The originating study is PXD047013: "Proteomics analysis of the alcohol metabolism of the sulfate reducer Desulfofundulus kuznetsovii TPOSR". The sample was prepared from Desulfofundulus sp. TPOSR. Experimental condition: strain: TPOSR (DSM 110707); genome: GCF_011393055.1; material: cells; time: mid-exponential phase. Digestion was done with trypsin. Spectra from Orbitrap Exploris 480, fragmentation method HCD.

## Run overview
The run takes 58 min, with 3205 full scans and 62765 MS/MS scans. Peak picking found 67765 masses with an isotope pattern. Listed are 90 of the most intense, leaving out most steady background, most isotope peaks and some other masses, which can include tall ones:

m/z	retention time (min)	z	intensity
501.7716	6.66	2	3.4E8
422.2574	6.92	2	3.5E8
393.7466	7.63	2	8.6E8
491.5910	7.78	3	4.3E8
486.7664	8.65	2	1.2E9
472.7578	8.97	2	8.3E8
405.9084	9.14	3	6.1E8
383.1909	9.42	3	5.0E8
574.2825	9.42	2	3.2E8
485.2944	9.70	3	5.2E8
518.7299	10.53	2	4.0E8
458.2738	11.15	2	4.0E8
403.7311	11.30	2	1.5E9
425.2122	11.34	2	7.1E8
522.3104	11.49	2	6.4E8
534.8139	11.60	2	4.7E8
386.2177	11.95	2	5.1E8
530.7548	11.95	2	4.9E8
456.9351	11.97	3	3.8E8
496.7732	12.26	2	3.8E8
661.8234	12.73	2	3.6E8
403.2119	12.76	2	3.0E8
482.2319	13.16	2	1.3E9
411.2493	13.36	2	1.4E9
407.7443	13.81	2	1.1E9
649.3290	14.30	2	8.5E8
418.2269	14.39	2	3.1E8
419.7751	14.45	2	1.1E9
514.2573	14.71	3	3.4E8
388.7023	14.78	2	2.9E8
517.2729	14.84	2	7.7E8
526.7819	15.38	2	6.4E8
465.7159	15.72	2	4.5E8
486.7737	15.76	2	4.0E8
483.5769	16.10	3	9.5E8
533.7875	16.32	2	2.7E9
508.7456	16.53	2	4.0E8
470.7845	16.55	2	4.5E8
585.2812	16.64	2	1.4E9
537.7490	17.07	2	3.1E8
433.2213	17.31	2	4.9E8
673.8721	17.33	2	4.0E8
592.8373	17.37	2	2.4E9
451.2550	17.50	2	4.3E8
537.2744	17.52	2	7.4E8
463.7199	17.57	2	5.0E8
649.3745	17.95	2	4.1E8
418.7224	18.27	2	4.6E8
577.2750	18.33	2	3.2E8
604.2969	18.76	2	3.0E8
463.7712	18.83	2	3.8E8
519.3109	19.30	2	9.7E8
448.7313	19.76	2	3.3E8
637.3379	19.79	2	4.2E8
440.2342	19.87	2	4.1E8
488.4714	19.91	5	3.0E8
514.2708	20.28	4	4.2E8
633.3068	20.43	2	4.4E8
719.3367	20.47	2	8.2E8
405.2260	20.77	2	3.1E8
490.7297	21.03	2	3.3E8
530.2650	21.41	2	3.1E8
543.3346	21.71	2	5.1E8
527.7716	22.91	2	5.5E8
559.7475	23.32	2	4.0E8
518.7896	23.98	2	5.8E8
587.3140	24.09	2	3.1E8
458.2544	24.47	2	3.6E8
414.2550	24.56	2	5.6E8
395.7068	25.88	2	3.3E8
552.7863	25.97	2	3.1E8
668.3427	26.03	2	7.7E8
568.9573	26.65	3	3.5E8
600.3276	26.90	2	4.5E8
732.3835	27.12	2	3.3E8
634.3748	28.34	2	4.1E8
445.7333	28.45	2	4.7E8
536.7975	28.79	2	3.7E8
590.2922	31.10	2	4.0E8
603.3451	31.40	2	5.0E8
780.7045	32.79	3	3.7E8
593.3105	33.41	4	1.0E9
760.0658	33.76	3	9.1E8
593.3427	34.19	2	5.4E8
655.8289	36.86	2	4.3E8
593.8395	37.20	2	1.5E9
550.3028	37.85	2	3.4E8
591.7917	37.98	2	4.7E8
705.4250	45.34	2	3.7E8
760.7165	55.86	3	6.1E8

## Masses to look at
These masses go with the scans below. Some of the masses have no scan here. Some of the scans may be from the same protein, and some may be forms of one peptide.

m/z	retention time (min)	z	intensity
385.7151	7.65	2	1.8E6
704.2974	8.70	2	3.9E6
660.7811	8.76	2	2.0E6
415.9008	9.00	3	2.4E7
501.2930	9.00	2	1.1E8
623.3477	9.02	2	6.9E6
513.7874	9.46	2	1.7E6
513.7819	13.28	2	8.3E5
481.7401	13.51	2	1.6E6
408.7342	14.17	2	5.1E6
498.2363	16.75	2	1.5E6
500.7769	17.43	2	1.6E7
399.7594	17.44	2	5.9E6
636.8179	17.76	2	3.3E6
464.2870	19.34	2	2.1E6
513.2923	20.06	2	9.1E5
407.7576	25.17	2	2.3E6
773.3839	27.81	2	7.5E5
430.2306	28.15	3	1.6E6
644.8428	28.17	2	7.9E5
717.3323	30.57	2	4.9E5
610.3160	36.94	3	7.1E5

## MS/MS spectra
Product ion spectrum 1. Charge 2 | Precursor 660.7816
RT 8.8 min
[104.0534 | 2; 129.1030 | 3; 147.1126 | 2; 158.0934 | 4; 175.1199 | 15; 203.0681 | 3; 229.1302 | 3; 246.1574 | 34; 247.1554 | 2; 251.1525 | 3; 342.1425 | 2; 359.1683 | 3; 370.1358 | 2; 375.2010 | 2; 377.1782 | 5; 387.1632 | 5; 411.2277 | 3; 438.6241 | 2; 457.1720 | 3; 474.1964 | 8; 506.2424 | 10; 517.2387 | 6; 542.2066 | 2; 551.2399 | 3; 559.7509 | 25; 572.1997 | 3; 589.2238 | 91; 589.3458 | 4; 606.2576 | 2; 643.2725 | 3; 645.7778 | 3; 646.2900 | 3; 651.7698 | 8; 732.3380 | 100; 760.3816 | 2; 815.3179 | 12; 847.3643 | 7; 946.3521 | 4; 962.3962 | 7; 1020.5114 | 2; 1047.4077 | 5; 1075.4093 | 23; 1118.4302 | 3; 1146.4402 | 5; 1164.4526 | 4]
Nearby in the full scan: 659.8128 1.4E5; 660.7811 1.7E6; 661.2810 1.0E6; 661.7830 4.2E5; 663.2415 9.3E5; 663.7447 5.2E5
Peak annotations:
175.1199,y1 +R
246.1574,y2 +A
375.2010,y3 +E
506.2424,y4 +M
732.3380,y6 +PE
847.3643,y7 +D
962.3962,y8 +D
559.7509,y9²⁺ +R
203.0681,b2 +SD
359.1683,b3 +R
474.1964,b4 +D
589.2238,b5 +D
815.3179,b7 +PE
946.3521,b8 +M
1075.4093,b9 +E
1146.4402,b10 +A
158.0934,y1-NH3
229.1302,y2-NH3
551.2399,y9-NH3²⁺
342.1425,b3-NH3
457.1720,b4-NH3
572.1997,b5-NH3
1047.4077,a9
651.7698,precursor-H2O²⁺
387.1632,internal DRD
104.0534,Imm-M
Likeliest peptide: SDRDDPEMEAR
Confidence: firm
Protein: Phosphomethylpyrimidine synthase (SAMN02745219_03345, A0A1M6M783, Desulfofundulus thermosubterraneus)

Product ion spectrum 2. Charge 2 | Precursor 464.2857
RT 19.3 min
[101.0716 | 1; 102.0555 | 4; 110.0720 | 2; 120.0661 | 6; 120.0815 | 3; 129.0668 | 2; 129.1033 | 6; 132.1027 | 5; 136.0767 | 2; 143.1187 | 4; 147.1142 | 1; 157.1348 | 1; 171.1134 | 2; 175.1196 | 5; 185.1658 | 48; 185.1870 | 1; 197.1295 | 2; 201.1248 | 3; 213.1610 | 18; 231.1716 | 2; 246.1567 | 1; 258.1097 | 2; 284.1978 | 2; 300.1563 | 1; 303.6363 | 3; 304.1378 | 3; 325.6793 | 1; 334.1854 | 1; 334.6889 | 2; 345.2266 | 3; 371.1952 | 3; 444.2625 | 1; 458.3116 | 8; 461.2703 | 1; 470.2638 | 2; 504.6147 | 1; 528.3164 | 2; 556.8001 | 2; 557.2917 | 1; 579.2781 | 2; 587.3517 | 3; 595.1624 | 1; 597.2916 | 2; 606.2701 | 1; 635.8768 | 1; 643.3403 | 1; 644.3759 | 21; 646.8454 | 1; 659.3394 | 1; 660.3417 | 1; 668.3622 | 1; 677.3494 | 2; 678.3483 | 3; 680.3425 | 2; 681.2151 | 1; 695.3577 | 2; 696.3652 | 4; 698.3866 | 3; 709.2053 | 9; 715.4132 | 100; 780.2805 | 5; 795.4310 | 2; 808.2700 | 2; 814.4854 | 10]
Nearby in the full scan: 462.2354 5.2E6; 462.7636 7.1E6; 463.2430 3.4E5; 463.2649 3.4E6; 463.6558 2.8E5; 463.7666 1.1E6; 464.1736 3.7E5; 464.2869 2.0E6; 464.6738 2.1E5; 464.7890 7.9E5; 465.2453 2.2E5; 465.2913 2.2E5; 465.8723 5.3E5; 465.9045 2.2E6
Peak annotations:
175.1196,y1 +R
246.1567,y2 +A
345.2266,y3 +V
458.3116,y4 +L
587.3517,y5 +E
644.3759,y6 +G
715.4132,y7 +A
814.4854,y8 +V
213.1610,b2 +LV
284.1978,b3 +A
470.2638,b5 +GE
698.3866,y7-NH3
185.1658,a2
101.0716,internal AG-CO
129.0668,internal AG
143.1187,internal VA-CO
171.1134,internal VA
258.1097,internal AGE
300.1563,internal GEL
371.1952,internal AGEL
102.0555,Imm-E
Likeliest peptide: LVAGELVAR
Confidence: firm
Protein: Phosphomethylpyrimidine synthase (SAMN02745219_03345, A0A1M6M783, Desulfofundulus thermosubterraneus)

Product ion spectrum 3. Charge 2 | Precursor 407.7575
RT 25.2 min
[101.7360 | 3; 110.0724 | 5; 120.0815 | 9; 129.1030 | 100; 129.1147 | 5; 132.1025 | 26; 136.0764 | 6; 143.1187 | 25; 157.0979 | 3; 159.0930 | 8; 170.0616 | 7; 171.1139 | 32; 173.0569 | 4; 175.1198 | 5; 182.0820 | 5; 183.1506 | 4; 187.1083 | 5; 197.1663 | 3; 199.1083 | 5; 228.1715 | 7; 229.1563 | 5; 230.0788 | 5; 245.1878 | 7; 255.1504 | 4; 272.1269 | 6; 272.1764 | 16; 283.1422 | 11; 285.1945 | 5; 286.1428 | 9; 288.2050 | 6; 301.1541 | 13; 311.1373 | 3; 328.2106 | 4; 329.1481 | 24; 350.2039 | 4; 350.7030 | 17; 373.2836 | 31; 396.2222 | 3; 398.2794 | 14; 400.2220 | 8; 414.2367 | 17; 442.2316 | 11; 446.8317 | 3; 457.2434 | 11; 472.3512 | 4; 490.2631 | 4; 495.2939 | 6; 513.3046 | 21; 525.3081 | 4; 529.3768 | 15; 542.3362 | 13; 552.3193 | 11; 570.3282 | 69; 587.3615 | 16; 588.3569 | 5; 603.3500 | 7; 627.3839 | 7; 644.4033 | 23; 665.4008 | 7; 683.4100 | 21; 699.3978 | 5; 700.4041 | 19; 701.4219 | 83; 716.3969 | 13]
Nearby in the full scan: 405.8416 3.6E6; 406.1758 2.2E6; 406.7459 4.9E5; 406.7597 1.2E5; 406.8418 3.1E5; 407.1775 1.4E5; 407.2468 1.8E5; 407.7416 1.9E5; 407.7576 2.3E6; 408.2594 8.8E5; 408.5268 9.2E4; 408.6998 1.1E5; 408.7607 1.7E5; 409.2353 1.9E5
Peak annotations:
132.1025,y1 +L
245.1878,y2 +I
373.2836,y3 +K
472.3512,y4 +V
529.3768,y5 +G
644.4033,y6 +D
701.4219,y7 +G
171.1139,b2 +LG
286.1428,b3 +D
442.2316,b5 +GV
570.3282,b6 +K
683.4100,b7 +I
627.3839,y6-NH3
552.3193,b6-H2O
665.4008,b7-H2O
143.1187,a2
414.2367,a5
542.3362,a6
129.1030,internal GV-CO
157.0979,internal GV
173.0569,internal GD
228.1715,internal VK
230.0788,internal GDG
272.1269,internal DGV
285.1945,internal GVK
329.1481,internal GDGV
398.2794,internal GVKI
400.2220,internal DGVK
Likeliest peptide: LGDGVKIL
Confidence: fair
Also possible: IGDGVKIL (speculative)
I/L variants: identical fragment masses.
Protein: Large ribosomal subunit protein uL15 (rplO, A0A1M6G9G5, Desulfofundulus thermosubterraneus)

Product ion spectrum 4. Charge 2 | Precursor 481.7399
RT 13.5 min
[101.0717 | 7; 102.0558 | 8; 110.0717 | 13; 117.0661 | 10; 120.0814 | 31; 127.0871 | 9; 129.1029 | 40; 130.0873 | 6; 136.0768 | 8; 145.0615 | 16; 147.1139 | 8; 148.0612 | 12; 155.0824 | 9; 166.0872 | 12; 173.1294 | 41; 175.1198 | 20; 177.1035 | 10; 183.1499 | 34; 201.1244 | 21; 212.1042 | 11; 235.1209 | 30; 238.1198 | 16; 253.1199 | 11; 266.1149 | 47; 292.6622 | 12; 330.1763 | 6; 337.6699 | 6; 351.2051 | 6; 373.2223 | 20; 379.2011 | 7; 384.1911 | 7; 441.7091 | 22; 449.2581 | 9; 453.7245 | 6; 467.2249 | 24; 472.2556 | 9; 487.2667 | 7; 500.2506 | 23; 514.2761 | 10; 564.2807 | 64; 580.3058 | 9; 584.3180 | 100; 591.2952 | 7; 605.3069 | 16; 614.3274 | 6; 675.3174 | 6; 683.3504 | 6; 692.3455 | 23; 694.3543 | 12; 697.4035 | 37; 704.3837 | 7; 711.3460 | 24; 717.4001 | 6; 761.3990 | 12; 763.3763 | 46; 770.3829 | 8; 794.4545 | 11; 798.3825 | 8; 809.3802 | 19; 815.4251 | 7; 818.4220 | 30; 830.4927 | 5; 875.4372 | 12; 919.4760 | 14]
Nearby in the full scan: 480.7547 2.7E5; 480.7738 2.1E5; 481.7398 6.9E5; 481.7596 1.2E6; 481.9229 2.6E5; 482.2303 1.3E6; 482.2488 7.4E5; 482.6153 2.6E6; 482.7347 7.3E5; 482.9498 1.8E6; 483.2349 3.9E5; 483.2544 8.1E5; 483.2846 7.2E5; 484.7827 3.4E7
Peak annotations:
148.0612,y1 +E
605.3069,y5
761.3990,y7 +GV
818.4220,y8 +G
875.4372,y9 +G
145.0615,b2 +SG
514.2761,b6
815.4251,b9 +PGF
117.0661,a2
102.0558,Imm-E
120.0814,Imm-F
Likeliest peptide: SGGGVRPGFE
Confidence: good
Protein: Large ribosomal subunit protein uL15 (rplO, A0A1M6G9G5, Desulfofundulus thermosubterraneus)

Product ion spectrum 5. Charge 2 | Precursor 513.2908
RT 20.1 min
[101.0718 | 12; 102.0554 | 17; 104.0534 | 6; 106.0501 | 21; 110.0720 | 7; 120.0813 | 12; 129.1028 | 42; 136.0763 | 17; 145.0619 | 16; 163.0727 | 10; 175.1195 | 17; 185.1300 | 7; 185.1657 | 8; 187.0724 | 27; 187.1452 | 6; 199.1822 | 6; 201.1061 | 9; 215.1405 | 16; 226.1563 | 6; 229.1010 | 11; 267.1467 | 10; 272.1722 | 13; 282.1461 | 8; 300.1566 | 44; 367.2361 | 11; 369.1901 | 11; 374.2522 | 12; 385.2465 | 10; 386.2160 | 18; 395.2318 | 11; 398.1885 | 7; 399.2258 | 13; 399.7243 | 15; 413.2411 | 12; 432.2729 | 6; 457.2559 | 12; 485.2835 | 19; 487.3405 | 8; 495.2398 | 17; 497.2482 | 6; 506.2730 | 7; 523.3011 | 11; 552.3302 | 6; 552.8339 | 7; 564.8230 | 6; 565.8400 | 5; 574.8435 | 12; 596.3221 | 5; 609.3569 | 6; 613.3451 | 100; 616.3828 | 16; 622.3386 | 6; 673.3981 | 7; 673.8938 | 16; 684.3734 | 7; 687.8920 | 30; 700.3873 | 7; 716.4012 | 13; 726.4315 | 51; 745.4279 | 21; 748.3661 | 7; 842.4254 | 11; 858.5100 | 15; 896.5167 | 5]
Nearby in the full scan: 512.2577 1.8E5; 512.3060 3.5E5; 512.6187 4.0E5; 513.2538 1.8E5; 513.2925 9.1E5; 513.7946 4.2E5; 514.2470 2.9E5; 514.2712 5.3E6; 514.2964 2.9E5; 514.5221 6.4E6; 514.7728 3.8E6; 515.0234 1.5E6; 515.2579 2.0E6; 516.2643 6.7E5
Peak annotations:
175.1195,y1 +R
386.2160,y3 +PN
457.2559,y4 +A
613.3451,y6 +VG
726.4315,y7 +L
187.0724,b2 +EG
300.1566,b3 +L
413.2411,b4 +L
369.1901,y3-NH3
497.2482,y5-NH3
596.3221,y6-NH3
282.1461,b3-H2O
395.2318,b4-H2O
102.0554,a1
385.2465,a4
Likeliest peptide: EGLLVGAPNR
Confidence: good
Protein: FCD domain-containing protein (GFC01_00330, A0A6N7IL96, Desulfofundulus thermobenzoicus)

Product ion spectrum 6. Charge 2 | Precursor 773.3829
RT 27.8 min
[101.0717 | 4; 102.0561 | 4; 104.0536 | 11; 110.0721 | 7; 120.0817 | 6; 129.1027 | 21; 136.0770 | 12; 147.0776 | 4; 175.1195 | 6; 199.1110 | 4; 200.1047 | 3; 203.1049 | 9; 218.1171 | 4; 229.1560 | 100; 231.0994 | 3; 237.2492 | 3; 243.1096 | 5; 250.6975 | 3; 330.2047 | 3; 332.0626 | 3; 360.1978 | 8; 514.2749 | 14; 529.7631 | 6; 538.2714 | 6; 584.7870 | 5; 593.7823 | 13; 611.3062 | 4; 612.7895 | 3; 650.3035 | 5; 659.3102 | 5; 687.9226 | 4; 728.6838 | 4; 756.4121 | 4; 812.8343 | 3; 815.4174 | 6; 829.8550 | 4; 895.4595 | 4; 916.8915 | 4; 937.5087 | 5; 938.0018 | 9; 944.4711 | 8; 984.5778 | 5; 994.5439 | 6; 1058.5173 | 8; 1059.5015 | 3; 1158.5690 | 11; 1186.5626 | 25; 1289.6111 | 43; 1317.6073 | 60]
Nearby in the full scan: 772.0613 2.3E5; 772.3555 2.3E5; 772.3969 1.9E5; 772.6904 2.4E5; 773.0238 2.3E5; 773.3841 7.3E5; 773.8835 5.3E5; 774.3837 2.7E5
Peak annotations:
229.1560,y2 +PL
360.1978,y3 +M
514.2749,b6
815.4174,b9 +PGF
944.4711,b10 +E
1058.5173,b12 +GG
529.7631,b12²⁺
1186.5626,b13 +Q
593.7823,b13²⁺
1317.6073,b14 +M
659.3102,b14²⁺
584.7870,b13-H2O²⁺
650.3035,b14-H2O²⁺
1158.5690,a13
1289.6111,a14
243.1096,internal GGQ
101.0717,Imm-Q
102.0561,Imm-E
104.0536,Imm-M
120.0817,Imm-F
Likeliest peptide: SGGGVRPGFEGGQMPL
Confidence: good
Protein: Large ribosomal subunit protein uL15 (rplO, A0A1M6G9G5, Desulfofundulus thermosubterraneus)

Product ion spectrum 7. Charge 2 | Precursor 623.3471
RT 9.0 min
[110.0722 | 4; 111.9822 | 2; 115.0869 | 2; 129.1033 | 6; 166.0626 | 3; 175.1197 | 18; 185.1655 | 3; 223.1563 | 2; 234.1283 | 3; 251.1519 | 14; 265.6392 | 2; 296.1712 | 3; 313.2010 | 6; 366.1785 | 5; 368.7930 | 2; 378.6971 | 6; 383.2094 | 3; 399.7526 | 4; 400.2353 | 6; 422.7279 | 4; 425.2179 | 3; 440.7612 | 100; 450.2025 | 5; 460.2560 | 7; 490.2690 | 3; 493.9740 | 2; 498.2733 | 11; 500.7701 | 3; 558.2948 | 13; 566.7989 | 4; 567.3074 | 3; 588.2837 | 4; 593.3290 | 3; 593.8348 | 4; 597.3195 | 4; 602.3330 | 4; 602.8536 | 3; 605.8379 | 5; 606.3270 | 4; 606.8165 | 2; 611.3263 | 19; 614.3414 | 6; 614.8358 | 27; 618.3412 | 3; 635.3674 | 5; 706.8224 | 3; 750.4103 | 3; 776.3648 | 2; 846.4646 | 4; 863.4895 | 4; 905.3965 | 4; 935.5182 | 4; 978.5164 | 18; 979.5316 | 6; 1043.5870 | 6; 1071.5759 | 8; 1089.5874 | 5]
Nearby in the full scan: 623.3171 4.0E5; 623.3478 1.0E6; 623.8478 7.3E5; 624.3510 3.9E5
Peak annotations:
175.1197,y1 +R
400.2353,y4 +PGA
611.3263,y6 +PN
440.7612,y8²⁺ +LR
498.2733,y9²⁺ +D
566.7989,y10²⁺ +H
251.1519,b2 +LH
366.1785,b3 +D
635.3674,b5 +LR
846.4646,b7 +PN
500.7701,b9²⁺ +PG
1071.5759,b10 +A
383.2094,y4-NH3
750.4103,y7-NH3
863.4895,y8-NH3
978.5164,y9-NH3
558.2948,y10-NH3²⁺
618.3412,b5-NH3
223.1563,a2
614.3414,precursor-H2O²⁺
614.8358,precursor-NH3²⁺
110.0722,Imm-H
Likeliest peptide: LHDLRPNPGAR
Confidence: firm
Protein: Large ribosomal subunit protein uL15 (rplO, A0A1M6G9G5, Desulfofundulus thermosubterraneus)

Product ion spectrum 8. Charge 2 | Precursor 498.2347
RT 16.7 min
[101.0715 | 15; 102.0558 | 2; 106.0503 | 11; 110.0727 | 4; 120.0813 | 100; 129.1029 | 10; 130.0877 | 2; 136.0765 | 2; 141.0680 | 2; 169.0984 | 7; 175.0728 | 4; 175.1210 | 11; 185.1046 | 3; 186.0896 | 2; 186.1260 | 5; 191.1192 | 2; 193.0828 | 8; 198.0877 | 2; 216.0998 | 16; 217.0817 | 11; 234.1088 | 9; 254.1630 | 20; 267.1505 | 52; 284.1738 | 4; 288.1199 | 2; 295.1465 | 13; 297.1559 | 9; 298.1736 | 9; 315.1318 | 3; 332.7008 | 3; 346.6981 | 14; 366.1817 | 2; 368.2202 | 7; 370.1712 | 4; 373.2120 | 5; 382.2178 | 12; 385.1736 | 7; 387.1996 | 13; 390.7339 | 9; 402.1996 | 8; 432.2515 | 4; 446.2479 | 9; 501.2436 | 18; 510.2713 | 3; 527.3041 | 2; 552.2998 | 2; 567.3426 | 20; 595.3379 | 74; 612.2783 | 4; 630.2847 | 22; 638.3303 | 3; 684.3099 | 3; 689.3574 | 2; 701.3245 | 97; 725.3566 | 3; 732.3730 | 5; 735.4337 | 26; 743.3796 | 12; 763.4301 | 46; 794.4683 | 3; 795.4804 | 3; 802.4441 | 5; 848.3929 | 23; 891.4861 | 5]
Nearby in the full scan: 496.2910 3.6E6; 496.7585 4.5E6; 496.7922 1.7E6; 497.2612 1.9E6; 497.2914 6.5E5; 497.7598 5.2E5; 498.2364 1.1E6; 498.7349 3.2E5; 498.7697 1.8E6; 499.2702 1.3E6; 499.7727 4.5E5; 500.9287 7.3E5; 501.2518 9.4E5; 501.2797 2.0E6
Peak annotations:
175.1210,y1 +R
387.1996,y3 +PD
501.2436,y4 +N
630.2847,y5 +E
701.3245,y6 +A
848.3929,y7 +F
295.1465,b2 +FF
366.1817,b3 +A
370.1712,y3-NH3
612.2783,y5-H2O
267.1505,a2
315.1318,internal AEN
102.0558,Imm-E
120.0813,Imm-F
Likeliest peptide: FFAENPDR
Confidence: firm
Protein: DUF2680 domain-containing protein (SAMN02745219_00700, A0A1M6CJ99, Desulfofundulus thermosubterraneus)

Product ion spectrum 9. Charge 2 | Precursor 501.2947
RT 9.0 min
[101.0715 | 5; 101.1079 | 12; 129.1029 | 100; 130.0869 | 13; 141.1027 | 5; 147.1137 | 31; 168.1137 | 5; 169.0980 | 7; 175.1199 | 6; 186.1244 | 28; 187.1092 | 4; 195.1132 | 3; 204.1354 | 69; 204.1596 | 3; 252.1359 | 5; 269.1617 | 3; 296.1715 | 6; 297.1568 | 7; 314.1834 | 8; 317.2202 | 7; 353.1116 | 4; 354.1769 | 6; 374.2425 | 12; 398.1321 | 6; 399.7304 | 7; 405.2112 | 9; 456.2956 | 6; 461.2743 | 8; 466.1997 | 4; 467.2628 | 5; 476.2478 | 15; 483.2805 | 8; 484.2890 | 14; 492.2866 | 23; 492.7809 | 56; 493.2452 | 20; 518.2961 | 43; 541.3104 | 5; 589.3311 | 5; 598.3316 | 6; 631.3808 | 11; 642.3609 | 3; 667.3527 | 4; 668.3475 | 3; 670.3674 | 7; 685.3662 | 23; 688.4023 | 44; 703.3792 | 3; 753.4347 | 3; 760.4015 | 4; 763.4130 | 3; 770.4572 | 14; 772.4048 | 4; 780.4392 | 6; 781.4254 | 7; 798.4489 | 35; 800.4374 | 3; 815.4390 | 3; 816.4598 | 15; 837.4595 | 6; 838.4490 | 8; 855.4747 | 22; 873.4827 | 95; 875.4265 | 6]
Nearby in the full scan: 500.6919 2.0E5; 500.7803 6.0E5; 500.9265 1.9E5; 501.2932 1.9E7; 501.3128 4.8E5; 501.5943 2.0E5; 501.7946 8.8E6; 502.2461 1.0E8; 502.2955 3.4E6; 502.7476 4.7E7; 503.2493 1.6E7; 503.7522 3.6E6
Peak annotations:
147.1137,y1 +K
204.1354,y2 +G
317.2202,y3 +L
374.2425,y4 +G
461.2743,y5 +S
518.2961,y6 +G
631.3808,y7 +I
688.4023,y8 +G
816.4598,y9 +Q
873.4827,y10 +G
186.1244,b2 +KG
314.1834,b3 +Q
484.2890,b5 +GI
541.3104,b6 +G
685.3662,b8 +SG
798.4489,b9 +L
399.7304,b9²⁺
855.4747,b10 +G
129.1029,y1-H2O
130.0869,y1-NH3
187.1092,y2-NH3
168.1137,b2-H2O
169.0980,b2-NH3
296.1715,b3-H2O
297.1568,b3-NH3
354.1769,b4-NH3
467.2628,b5-NH3
667.3527,b8-H2O
780.4392,b9-H2O
781.4254,b9-NH3
837.4595,b10-H2O
838.4490,b10-NH3
101.1079,a1
456.2956,a5
770.4572,a9
492.2866,precursor-H2O²⁺
492.7809,precursor-NH3²⁺
101.0715,Imm-Q
Likeliest peptide: KGQGIGSGLGK
Confidence: firm
Protein: Large ribosomal subunit protein uL15 (rplO, A0A1M6G9G5, Desulfofundulus thermosubterraneus)

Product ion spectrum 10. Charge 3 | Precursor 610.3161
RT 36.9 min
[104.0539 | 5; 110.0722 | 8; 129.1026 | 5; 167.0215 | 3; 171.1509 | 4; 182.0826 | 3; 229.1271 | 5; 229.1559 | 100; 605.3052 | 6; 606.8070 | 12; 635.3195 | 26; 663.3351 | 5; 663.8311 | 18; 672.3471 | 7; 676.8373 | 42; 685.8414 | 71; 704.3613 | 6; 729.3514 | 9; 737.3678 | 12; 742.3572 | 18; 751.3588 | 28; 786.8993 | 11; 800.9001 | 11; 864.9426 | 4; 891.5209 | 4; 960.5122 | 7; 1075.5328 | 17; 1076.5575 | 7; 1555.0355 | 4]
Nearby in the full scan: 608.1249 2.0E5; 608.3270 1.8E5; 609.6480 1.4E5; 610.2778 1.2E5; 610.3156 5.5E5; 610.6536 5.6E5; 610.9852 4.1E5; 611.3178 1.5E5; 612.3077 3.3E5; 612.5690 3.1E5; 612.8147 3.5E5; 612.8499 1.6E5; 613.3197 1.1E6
Peak annotations:
229.1559,y2 +PL
605.3052,b5
960.5122,b8 +LEL
1075.5328,b9 +D
606.8070,b10²⁺ +H
635.3195,b11²⁺ +G
685.8414,b12²⁺ +T
751.3588,b13²⁺ +M
800.9001,b14²⁺ +V
676.8373,b12-H2O²⁺
742.3572,b13-H2O²⁺
104.0539,Imm-M
110.0722,Imm-H
Likeliest peptide: RYGLDLELDHGTMVPL
Confidence: firm
Protein: Uncharacterized protein, PH0010 family/AmmeMemoRadiSam system protein A/AmmeMemoRadiSam system protein B (SAMN02745219_01822, A0A1M6GT29, Desulfofundulus thermosubterraneus)

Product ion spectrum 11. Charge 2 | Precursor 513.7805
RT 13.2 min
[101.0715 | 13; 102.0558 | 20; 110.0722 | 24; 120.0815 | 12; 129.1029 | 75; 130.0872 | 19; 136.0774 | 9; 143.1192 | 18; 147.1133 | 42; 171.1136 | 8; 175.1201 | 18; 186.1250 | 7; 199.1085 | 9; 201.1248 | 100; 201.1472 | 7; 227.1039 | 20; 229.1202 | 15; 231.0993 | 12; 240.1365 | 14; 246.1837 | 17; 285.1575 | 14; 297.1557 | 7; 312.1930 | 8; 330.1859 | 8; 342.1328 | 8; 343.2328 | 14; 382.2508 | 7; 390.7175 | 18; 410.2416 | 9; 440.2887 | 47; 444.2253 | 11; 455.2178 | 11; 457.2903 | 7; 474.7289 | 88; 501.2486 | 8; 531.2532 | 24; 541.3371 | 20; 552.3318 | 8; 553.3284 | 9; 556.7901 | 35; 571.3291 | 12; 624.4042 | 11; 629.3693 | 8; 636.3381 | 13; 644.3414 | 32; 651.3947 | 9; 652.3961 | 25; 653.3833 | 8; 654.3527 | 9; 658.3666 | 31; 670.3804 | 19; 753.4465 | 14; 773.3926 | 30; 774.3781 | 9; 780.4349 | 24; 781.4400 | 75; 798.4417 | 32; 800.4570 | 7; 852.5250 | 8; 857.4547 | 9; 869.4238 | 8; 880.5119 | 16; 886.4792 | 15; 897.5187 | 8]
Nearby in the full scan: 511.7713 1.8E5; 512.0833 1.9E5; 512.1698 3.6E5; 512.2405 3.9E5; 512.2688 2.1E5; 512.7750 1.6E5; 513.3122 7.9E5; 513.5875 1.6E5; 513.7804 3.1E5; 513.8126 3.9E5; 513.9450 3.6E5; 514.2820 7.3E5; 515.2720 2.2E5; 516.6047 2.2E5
Peak annotations:
147.1133,y1 +K
246.1837,y2 +V
343.2328,y3 +P
440.2887,y4 +P
541.3371,y5 +T
670.3804,y6 +E
798.4417,y7 +Q
229.1202,b2 +DI
129.1029,y1-H2O
130.0872,y1-NH3
780.4349,y7-H2O
390.7175,y7-H2O²⁺
201.1248,a2
101.0715,Imm-Q
102.0558,Imm-E
Likeliest peptide: DIQETPPVK
Confidence: firm
Protein: Uncharacterized conserved protein YlxW, UPF0749 family (SAMN02745219_00642, A0A1M6CE50, Desulfofundulus thermosubterraneus)

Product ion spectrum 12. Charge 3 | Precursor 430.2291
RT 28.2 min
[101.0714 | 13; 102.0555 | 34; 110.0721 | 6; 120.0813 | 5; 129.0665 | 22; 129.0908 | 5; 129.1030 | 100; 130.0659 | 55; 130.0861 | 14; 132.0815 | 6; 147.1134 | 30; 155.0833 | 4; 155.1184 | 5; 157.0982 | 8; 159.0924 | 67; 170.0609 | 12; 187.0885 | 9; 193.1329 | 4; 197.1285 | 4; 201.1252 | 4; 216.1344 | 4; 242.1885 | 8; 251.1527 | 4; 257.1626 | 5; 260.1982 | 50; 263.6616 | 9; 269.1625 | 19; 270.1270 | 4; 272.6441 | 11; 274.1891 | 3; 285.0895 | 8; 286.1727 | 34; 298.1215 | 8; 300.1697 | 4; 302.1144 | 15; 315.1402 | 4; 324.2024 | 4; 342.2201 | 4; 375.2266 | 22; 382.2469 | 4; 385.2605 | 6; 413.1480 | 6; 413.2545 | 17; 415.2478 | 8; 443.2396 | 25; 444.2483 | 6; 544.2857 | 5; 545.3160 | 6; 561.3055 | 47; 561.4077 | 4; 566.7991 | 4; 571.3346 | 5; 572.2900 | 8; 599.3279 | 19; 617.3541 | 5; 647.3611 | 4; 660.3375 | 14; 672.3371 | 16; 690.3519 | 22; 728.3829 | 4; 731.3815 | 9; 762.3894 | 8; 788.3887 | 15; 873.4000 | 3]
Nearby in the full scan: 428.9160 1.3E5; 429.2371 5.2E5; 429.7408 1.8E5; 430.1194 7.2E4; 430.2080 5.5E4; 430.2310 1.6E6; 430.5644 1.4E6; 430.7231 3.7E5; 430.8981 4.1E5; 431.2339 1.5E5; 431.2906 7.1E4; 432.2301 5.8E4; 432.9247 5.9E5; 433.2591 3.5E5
Peak annotations:
147.1134,y1 +K
260.1982,y2 +L
375.2266,y3 +D
561.3055,y4 +W
690.3519,y5 +E
566.7991,y9²⁺
157.0982,b2 +GV
342.2201,b4 +KG
413.2545,b5 +A
599.3279,b6 +W
300.1697,b6²⁺
728.3829,b7 +E
130.0861,y1-NH3
242.1885,y2-H2O
544.2857,y4-NH3
272.6441,y4-NH3²⁺
672.3371,y5-H2O
324.2024,b4-H2O
129.1030,a2
385.2605,a5
101.0714,internal GA-CO
129.0665,internal GA
257.1626,internal KGA
302.1144,internal WD
102.0555,Imm-E
159.0924,Imm-W
Likeliest peptide: GVKGAWEWDLK
Confidence: firm
Protein: Phosphomethylpyrimidine synthase (SAMN02745219_03345, A0A1M6M783, Desulfofundulus thermosubterraneus)

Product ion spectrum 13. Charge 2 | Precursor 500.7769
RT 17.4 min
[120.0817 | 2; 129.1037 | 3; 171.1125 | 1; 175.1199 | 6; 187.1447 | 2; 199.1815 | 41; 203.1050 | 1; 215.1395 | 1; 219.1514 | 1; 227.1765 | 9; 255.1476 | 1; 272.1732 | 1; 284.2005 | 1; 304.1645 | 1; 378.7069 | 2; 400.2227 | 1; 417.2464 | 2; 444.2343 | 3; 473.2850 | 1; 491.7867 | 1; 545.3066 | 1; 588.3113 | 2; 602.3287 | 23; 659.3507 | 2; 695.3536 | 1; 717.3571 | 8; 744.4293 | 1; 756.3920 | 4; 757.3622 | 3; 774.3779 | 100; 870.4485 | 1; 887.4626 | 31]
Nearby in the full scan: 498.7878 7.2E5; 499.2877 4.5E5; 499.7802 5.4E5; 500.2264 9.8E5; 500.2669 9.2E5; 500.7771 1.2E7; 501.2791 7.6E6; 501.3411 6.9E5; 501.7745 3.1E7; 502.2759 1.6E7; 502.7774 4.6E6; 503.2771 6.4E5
Peak annotations:
175.1199,y1 +R
304.1645,y2 +E
417.2464,y3 +L
545.3066,y4 +Q
602.3287,y5 +G
717.3571,y6 +D
774.3779,y7 +G
887.4626,y8 +L
444.2343,y8²⁺
227.1765,b2 +IL
284.2005,b3 +G
400.2227,y3-NH3
199.1815,a2
171.1125,internal LG
Likeliest peptide: ILGDGQLER
Confidence: firm
Protein: a variant or close relative of Large ribosomal subunit protein uL15 (rplO, A0A1M6G9G5, Desulfofundulus thermosubterraneus)

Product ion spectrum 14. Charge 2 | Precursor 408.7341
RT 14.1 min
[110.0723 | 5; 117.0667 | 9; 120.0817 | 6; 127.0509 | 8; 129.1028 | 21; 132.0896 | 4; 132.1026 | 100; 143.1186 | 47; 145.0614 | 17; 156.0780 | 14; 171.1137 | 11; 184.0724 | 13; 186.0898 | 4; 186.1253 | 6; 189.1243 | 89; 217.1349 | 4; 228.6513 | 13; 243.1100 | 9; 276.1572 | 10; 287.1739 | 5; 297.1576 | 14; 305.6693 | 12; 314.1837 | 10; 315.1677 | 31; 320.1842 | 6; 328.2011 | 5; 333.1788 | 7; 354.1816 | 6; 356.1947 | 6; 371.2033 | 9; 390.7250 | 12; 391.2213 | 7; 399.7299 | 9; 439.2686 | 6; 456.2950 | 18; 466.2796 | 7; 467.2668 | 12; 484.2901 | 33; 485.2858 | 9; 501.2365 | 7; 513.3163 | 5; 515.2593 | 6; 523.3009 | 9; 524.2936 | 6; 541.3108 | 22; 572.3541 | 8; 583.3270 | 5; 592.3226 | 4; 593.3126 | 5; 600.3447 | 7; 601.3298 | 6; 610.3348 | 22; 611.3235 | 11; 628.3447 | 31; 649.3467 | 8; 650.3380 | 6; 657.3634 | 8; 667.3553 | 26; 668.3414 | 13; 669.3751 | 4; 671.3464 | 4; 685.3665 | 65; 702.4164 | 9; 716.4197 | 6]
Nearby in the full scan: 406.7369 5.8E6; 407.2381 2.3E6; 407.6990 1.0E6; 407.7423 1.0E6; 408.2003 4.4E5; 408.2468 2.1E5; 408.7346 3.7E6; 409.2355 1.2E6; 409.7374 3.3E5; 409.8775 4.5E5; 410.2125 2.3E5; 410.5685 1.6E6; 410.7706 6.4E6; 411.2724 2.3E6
Relative to scan 9, this peptide measures about 185.12 Da lighter. The peaks in common include that scan's b2, b3, b5, b6 and b8. Moved by the same mass: that scan's y3 to 132.1026 (y1 here), y4 to 189.1243 (y2 here), y5 to 276.1572 (y3 here), y6 to 333.1788 (y4 here).
Peak annotations:
132.1026,y1 +L
189.1243,y2 +G
276.1572,y3 +S
333.1788,y4 +G
186.1253,b2 +KG
314.1837,b3 +Q
371.2033,b4 +G
484.2901,b5 +I
541.3108,b6 +G
628.3447,b7 +S
685.3665,b8 +G
171.1137,y2-H2O
315.1677,y4-H2O
297.1576,b3-NH3
354.1816,b4-NH3
466.2796,b5-H2O
467.2668,b5-NH3
523.3009,b6-H2O
610.3348,b7-H2O
611.3235,b7-NH3
305.6693,b7-H2O²⁺
667.3553,b8-H2O
668.3414,b8-NH3
456.2950,a5
513.3163,a6
399.7299,precursor-H2O²⁺
117.0667,internal GS-CO
127.0509,internal GS-H2O
145.0614,internal GS
186.0898,internal GQ
243.1100,internal GQG
356.1947,internal GQGI
Likeliest peptide: KGQGIGSGL
Confidence: firm
Protein: Large ribosomal subunit protein uL15 (rplO, A0A1M6G9G5, Desulfofundulus thermosubterraneus)

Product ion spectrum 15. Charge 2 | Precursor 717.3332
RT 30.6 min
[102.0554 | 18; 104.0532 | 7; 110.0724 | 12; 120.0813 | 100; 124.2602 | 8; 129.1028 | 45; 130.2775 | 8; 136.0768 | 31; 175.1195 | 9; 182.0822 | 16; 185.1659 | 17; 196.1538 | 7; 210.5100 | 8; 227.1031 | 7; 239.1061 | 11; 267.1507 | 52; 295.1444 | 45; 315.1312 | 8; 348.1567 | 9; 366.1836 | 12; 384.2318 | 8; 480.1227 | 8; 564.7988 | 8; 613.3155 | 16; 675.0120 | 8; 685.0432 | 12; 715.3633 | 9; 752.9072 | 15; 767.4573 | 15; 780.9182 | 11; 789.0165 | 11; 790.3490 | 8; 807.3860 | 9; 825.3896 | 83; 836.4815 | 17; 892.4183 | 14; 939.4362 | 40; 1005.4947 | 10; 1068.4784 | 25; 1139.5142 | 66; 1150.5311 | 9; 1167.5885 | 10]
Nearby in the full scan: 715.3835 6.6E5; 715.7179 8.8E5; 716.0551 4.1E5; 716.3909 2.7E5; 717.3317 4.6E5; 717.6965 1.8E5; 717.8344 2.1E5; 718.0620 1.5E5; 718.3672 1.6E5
Compared with scan 8, this peptide measures about 438.20 Da heavier. The peaks in common include scan 8's b2 and b3. Shifted by that mass: that scan's y1 to 613.3155 (y5 here), y3 to 825.3896 (y7 here), y4 to 939.4362 (y8 here), y5 to 1068.4784 (y9 here), y6 to 1139.5142 (y10 here).
Peak annotations:
182.0822,y1 +Y
239.1061,y2 +G
613.3155,y5 +RFA
825.3896,y7 +PD
939.4362,y8 +N
1068.4784,y9 +E
1139.5142,y10 +A
295.1444,b2 +FF
366.1836,b3 +A
807.3860,y7-H2O
267.1507,a2
315.1312,internal AEN
348.1567,internal FAE
102.0554,Imm-E
120.0813,Imm-F
136.0768,Imm-Y
Likeliest peptide: FFAENPDRFAGY
Confidence: firm
Protein: DUF2680 domain-containing protein (SAMN02745219_00700, A0A1M6CJ99, Desulfofundulus thermosubterraneus)

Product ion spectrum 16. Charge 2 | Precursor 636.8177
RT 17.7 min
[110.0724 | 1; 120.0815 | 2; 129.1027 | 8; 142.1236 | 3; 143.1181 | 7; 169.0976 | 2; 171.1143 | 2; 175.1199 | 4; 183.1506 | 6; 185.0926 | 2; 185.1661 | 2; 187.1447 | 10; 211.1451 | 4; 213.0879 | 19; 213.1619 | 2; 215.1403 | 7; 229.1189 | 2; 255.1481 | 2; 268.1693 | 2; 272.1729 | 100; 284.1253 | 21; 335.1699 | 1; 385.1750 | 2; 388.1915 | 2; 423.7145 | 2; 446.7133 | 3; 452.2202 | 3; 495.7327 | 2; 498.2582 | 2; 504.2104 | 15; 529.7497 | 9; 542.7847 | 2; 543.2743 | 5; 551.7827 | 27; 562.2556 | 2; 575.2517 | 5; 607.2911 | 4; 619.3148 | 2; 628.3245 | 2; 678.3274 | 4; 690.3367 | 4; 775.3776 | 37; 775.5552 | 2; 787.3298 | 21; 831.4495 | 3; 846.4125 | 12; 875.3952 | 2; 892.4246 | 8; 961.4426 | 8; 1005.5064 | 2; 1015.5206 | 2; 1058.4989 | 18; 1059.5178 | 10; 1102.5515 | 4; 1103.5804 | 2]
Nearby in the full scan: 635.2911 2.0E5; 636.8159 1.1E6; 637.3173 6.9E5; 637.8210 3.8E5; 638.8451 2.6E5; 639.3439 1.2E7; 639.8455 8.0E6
Peak annotations:
175.1199,y1 +R
272.1729,y2 +P
607.2911,y5 +GYD
678.3274,y6 +A
775.3776,y7 +P
388.1915,y7²⁺
846.4125,y8 +A
423.7145,y8²⁺
961.4426,y9 +D
1058.4989,y10 +P
529.7497,y10²⁺
215.1403,b2 +LT
498.2582,b5 +PDA
255.1481,y2-NH3
187.1447,a2
169.0976,internal AP
185.0926,internal PD-CO
213.0879,internal PD
284.1253,internal PDA
385.1750,internal TPDA
504.2104,internal PAGYD
Likeliest peptide: LTPDAPAGYDPR
Confidence: firm
Protein: Uncharacterized protein, PH0010 family/AmmeMemoRadiSam system protein A/AmmeMemoRadiSam system protein B (SAMN02745219_01822, A0A1M6GT29, Desulfofundulus thermosubterraneus)

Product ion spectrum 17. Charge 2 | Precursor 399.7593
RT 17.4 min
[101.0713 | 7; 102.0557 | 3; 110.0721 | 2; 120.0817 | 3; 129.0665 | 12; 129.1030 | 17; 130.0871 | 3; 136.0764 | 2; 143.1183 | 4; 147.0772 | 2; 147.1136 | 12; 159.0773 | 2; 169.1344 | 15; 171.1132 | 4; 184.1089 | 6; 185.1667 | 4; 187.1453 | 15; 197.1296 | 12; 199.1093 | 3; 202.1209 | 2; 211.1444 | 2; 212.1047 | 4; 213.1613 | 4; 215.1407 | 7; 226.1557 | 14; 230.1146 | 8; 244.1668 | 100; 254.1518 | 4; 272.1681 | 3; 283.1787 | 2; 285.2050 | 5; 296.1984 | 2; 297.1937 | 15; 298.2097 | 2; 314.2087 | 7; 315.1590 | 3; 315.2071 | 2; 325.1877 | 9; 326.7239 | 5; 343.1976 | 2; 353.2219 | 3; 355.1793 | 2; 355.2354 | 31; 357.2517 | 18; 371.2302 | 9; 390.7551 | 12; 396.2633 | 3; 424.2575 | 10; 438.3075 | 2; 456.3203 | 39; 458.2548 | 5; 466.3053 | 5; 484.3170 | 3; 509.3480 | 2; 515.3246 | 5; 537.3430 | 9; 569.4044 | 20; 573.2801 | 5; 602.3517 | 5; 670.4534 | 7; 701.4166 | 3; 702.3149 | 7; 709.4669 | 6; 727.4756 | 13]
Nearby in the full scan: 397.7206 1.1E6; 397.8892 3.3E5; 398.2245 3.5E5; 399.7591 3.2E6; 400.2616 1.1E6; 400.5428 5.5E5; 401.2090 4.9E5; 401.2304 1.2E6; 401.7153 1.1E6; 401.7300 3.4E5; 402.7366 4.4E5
Peak annotations:
147.1136,y1 +K
244.1668,y2 +P
357.2517,y3 +I
456.3203,y4 +V
569.4044,y5 +I
285.2050,y5²⁺
670.4534,y6 +T
727.4756,y7 +G
129.0665,b2 +AG
230.1146,b3 +T
343.1976,b4 +I
129.1030,y1-H2O
130.0871,y1-NH3
226.1557,y2-H2O
438.3075,y4-H2O
326.7239,y6-H2O²⁺
709.4669,y7-H2O
355.2354,y7-H2O²⁺
212.1047,b3-H2O
325.1877,b4-H2O
424.2575,b5-H2O
537.3430,b6-H2O
101.0713,a2
202.1209,a3
315.2071,a4
390.7551,precursor-H2O²⁺
159.0773,internal GT
185.1667,internal IV-CO
187.1453,internal TI-CO
197.1296,internal TI-H2O
211.1444,internal IP
213.1613,internal IV
215.1407,internal TI
296.1984,internal TIV-H2O
314.2087,internal TIV
371.2302,internal GTIV
Likeliest peptide: AGTIVIPK
Confidence: firm
Protein: Phosphomethylpyrimidine synthase (SAMN02745219_03345, A0A1M6M783, Desulfofundulus thermosubterraneus)

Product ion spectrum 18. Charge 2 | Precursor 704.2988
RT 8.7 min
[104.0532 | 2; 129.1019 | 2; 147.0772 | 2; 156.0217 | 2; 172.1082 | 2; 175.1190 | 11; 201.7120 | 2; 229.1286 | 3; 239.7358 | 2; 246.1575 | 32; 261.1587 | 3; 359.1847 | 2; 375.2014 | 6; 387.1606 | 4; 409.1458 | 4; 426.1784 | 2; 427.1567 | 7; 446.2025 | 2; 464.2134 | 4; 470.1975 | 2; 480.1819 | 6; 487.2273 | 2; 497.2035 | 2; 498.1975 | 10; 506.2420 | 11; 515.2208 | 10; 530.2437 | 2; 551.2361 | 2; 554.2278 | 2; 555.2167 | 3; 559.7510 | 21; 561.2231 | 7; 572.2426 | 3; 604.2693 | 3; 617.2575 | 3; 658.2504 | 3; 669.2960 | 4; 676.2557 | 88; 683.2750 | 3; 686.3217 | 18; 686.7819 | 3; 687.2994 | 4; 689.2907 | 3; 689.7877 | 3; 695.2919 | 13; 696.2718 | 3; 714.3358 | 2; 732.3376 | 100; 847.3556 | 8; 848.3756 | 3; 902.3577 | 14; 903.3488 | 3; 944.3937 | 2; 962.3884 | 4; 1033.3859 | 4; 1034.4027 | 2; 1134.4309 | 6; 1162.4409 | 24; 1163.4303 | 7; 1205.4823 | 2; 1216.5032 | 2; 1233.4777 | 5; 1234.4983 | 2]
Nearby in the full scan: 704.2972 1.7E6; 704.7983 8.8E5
Relative to scan 1, this peptide measures about 87.03 Da heavier. Recurring here: that scan's y1, y2, y3, y4, y6, y7, y8 and y9²⁺. Moved by the same mass: that scan's b3 to 446.2025 (b4 here), b4 to 561.2231 (b5 here), b5 to 676.2557 (b6 here), b7 to 902.3577 (b8 here), b8 to 1033.3859 (b9 here).
Peak annotations:
175.1190,y1 +R
246.1575,y2 +A
375.2014,y3 +E
506.2420,y4 +M
732.3376,y6 +PE
847.3556,y7 +D
962.3884,y8 +D
559.7510,y9²⁺ +R
617.2575,y10²⁺ +D
446.2025,b4
561.2231,b5 +D
676.2557,b6 +D
387.1606,b7²⁺ +P
902.3577,b8 +E
1033.3859,b9 +M
1162.4409,b10 +E
1233.4777,b11 +A
229.1286,y2-NH3
714.3358,y6-H2O
944.3937,y8-H2O
551.2361,y9-NH3²⁺
1216.5032,y10-NH3
658.2504,b6-H2O
147.0772,a2
1205.4823,a11
695.2919,precursor-H2O²⁺
104.0532,Imm-M
Likeliest peptide: SSDRDDPEMEAR
Confidence: firm
Protein: Phosphomethylpyrimidine synthase (SAMN02745219_03345, A0A1M6M783, Desulfofundulus thermosubterraneus)

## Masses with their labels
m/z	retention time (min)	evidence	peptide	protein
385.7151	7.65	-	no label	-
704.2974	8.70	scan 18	SSDRDDPEMEAR	Phosphomethylpyrimidine synthase (A0A1M6M783)
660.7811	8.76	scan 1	SDRDDPEMEAR	Phosphomethylpyrimidine synthase (A0A1M6M783)
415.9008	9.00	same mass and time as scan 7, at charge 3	LHDLRPNPGAR	rplO
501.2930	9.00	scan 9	KGQGIGSGLGK	rplO
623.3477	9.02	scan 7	LHDLRPNPGAR	rplO
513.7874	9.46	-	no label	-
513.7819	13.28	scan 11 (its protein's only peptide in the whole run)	DIQETPPVK	Uncharacterized conserved protein YlxW, UPF0749 family (A0A1M6CE50) (rests on one peptide)
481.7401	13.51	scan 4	SGGGVRPGFE	rplO
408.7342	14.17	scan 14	KGQGIGSGL	rplO
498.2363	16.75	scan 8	FFAENPDR	DUF2680 domain-containing protein (A0A1M6CJ99)
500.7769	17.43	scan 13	ILGDGQLER	a variant or close relative of rplO
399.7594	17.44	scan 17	AGTIVIPK	Phosphomethylpyrimidine synthase (A0A1M6M783)
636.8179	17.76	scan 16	LTPDAPAGYDPR	Uncharacterized protein, PH0010 family/AmmeMemoRadiSam system protein A/AmmeMemoRadiSam system protein B (A0A1M6GT29)
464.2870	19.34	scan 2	LVAGELVAR	Phosphomethylpyrimidine synthase (A0A1M6M783)
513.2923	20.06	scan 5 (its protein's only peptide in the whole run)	EGLLVGAPNR	FCD domain-containing protein (A0A6N7IL96) (rests on one peptide)
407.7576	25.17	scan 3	LGDGVKIL (I or L uncertain)	rplO
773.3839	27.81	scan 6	SGGGVRPGFEGGQMPL	rplO
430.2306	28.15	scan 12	GVKGAWEWDLK	Phosphomethylpyrimidine synthase (A0A1M6M783)
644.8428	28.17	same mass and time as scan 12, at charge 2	GVKGAWEWDLK	Phosphomethylpyrimidine synthase (A0A1M6M783)
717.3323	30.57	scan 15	FFAENPDRFAGY	DUF2680 domain-containing protein (A0A1M6CJ99)
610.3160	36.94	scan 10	RYGLDLELDHGTMVPL	Uncharacterized protein, PH0010 family/AmmeMemoRadiSam system protein A/AmmeMemoRadiSam system protein B (A0A1M6GT29)

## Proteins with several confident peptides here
- Scans 1, 2, 12, 17 and 18: 5 peptides of Phosphomethylpyrimidine synthase (SAMN02745219_03345, A0A1M6M783, Desulfofundulus thermosubterraneus). These scans cover residues 36-43, 70-81, 246-254 and 361-371 of its 424 residues.
- Scans 3, 4, 6, 7, 9, 13 and 14: 7 peptides of Large ribosomal subunit protein uL15 (rplO, A0A1M6G9G5, Desulfofundulus thermosubterraneus) or of its close relatives.
- Scans 8 and 15: 2 peptides of DUF2680 domain-containing protein (SAMN02745219_00700, A0A1M6CJ99, Desulfofundulus thermosubterraneus). These scans cover residues 80-91 of its 133 residues.
- Scans 10 and 16: 2 peptides of Uncharacterized protein, PH0010 family/AmmeMemoRadiSam system protein A/AmmeMemoRadiSam system protein B (SAMN02745219_01822, A0A1M6GT29, Desulfofundulus thermosubterraneus). These scans cover residues 118-133 and 188-199 of its 467 residues.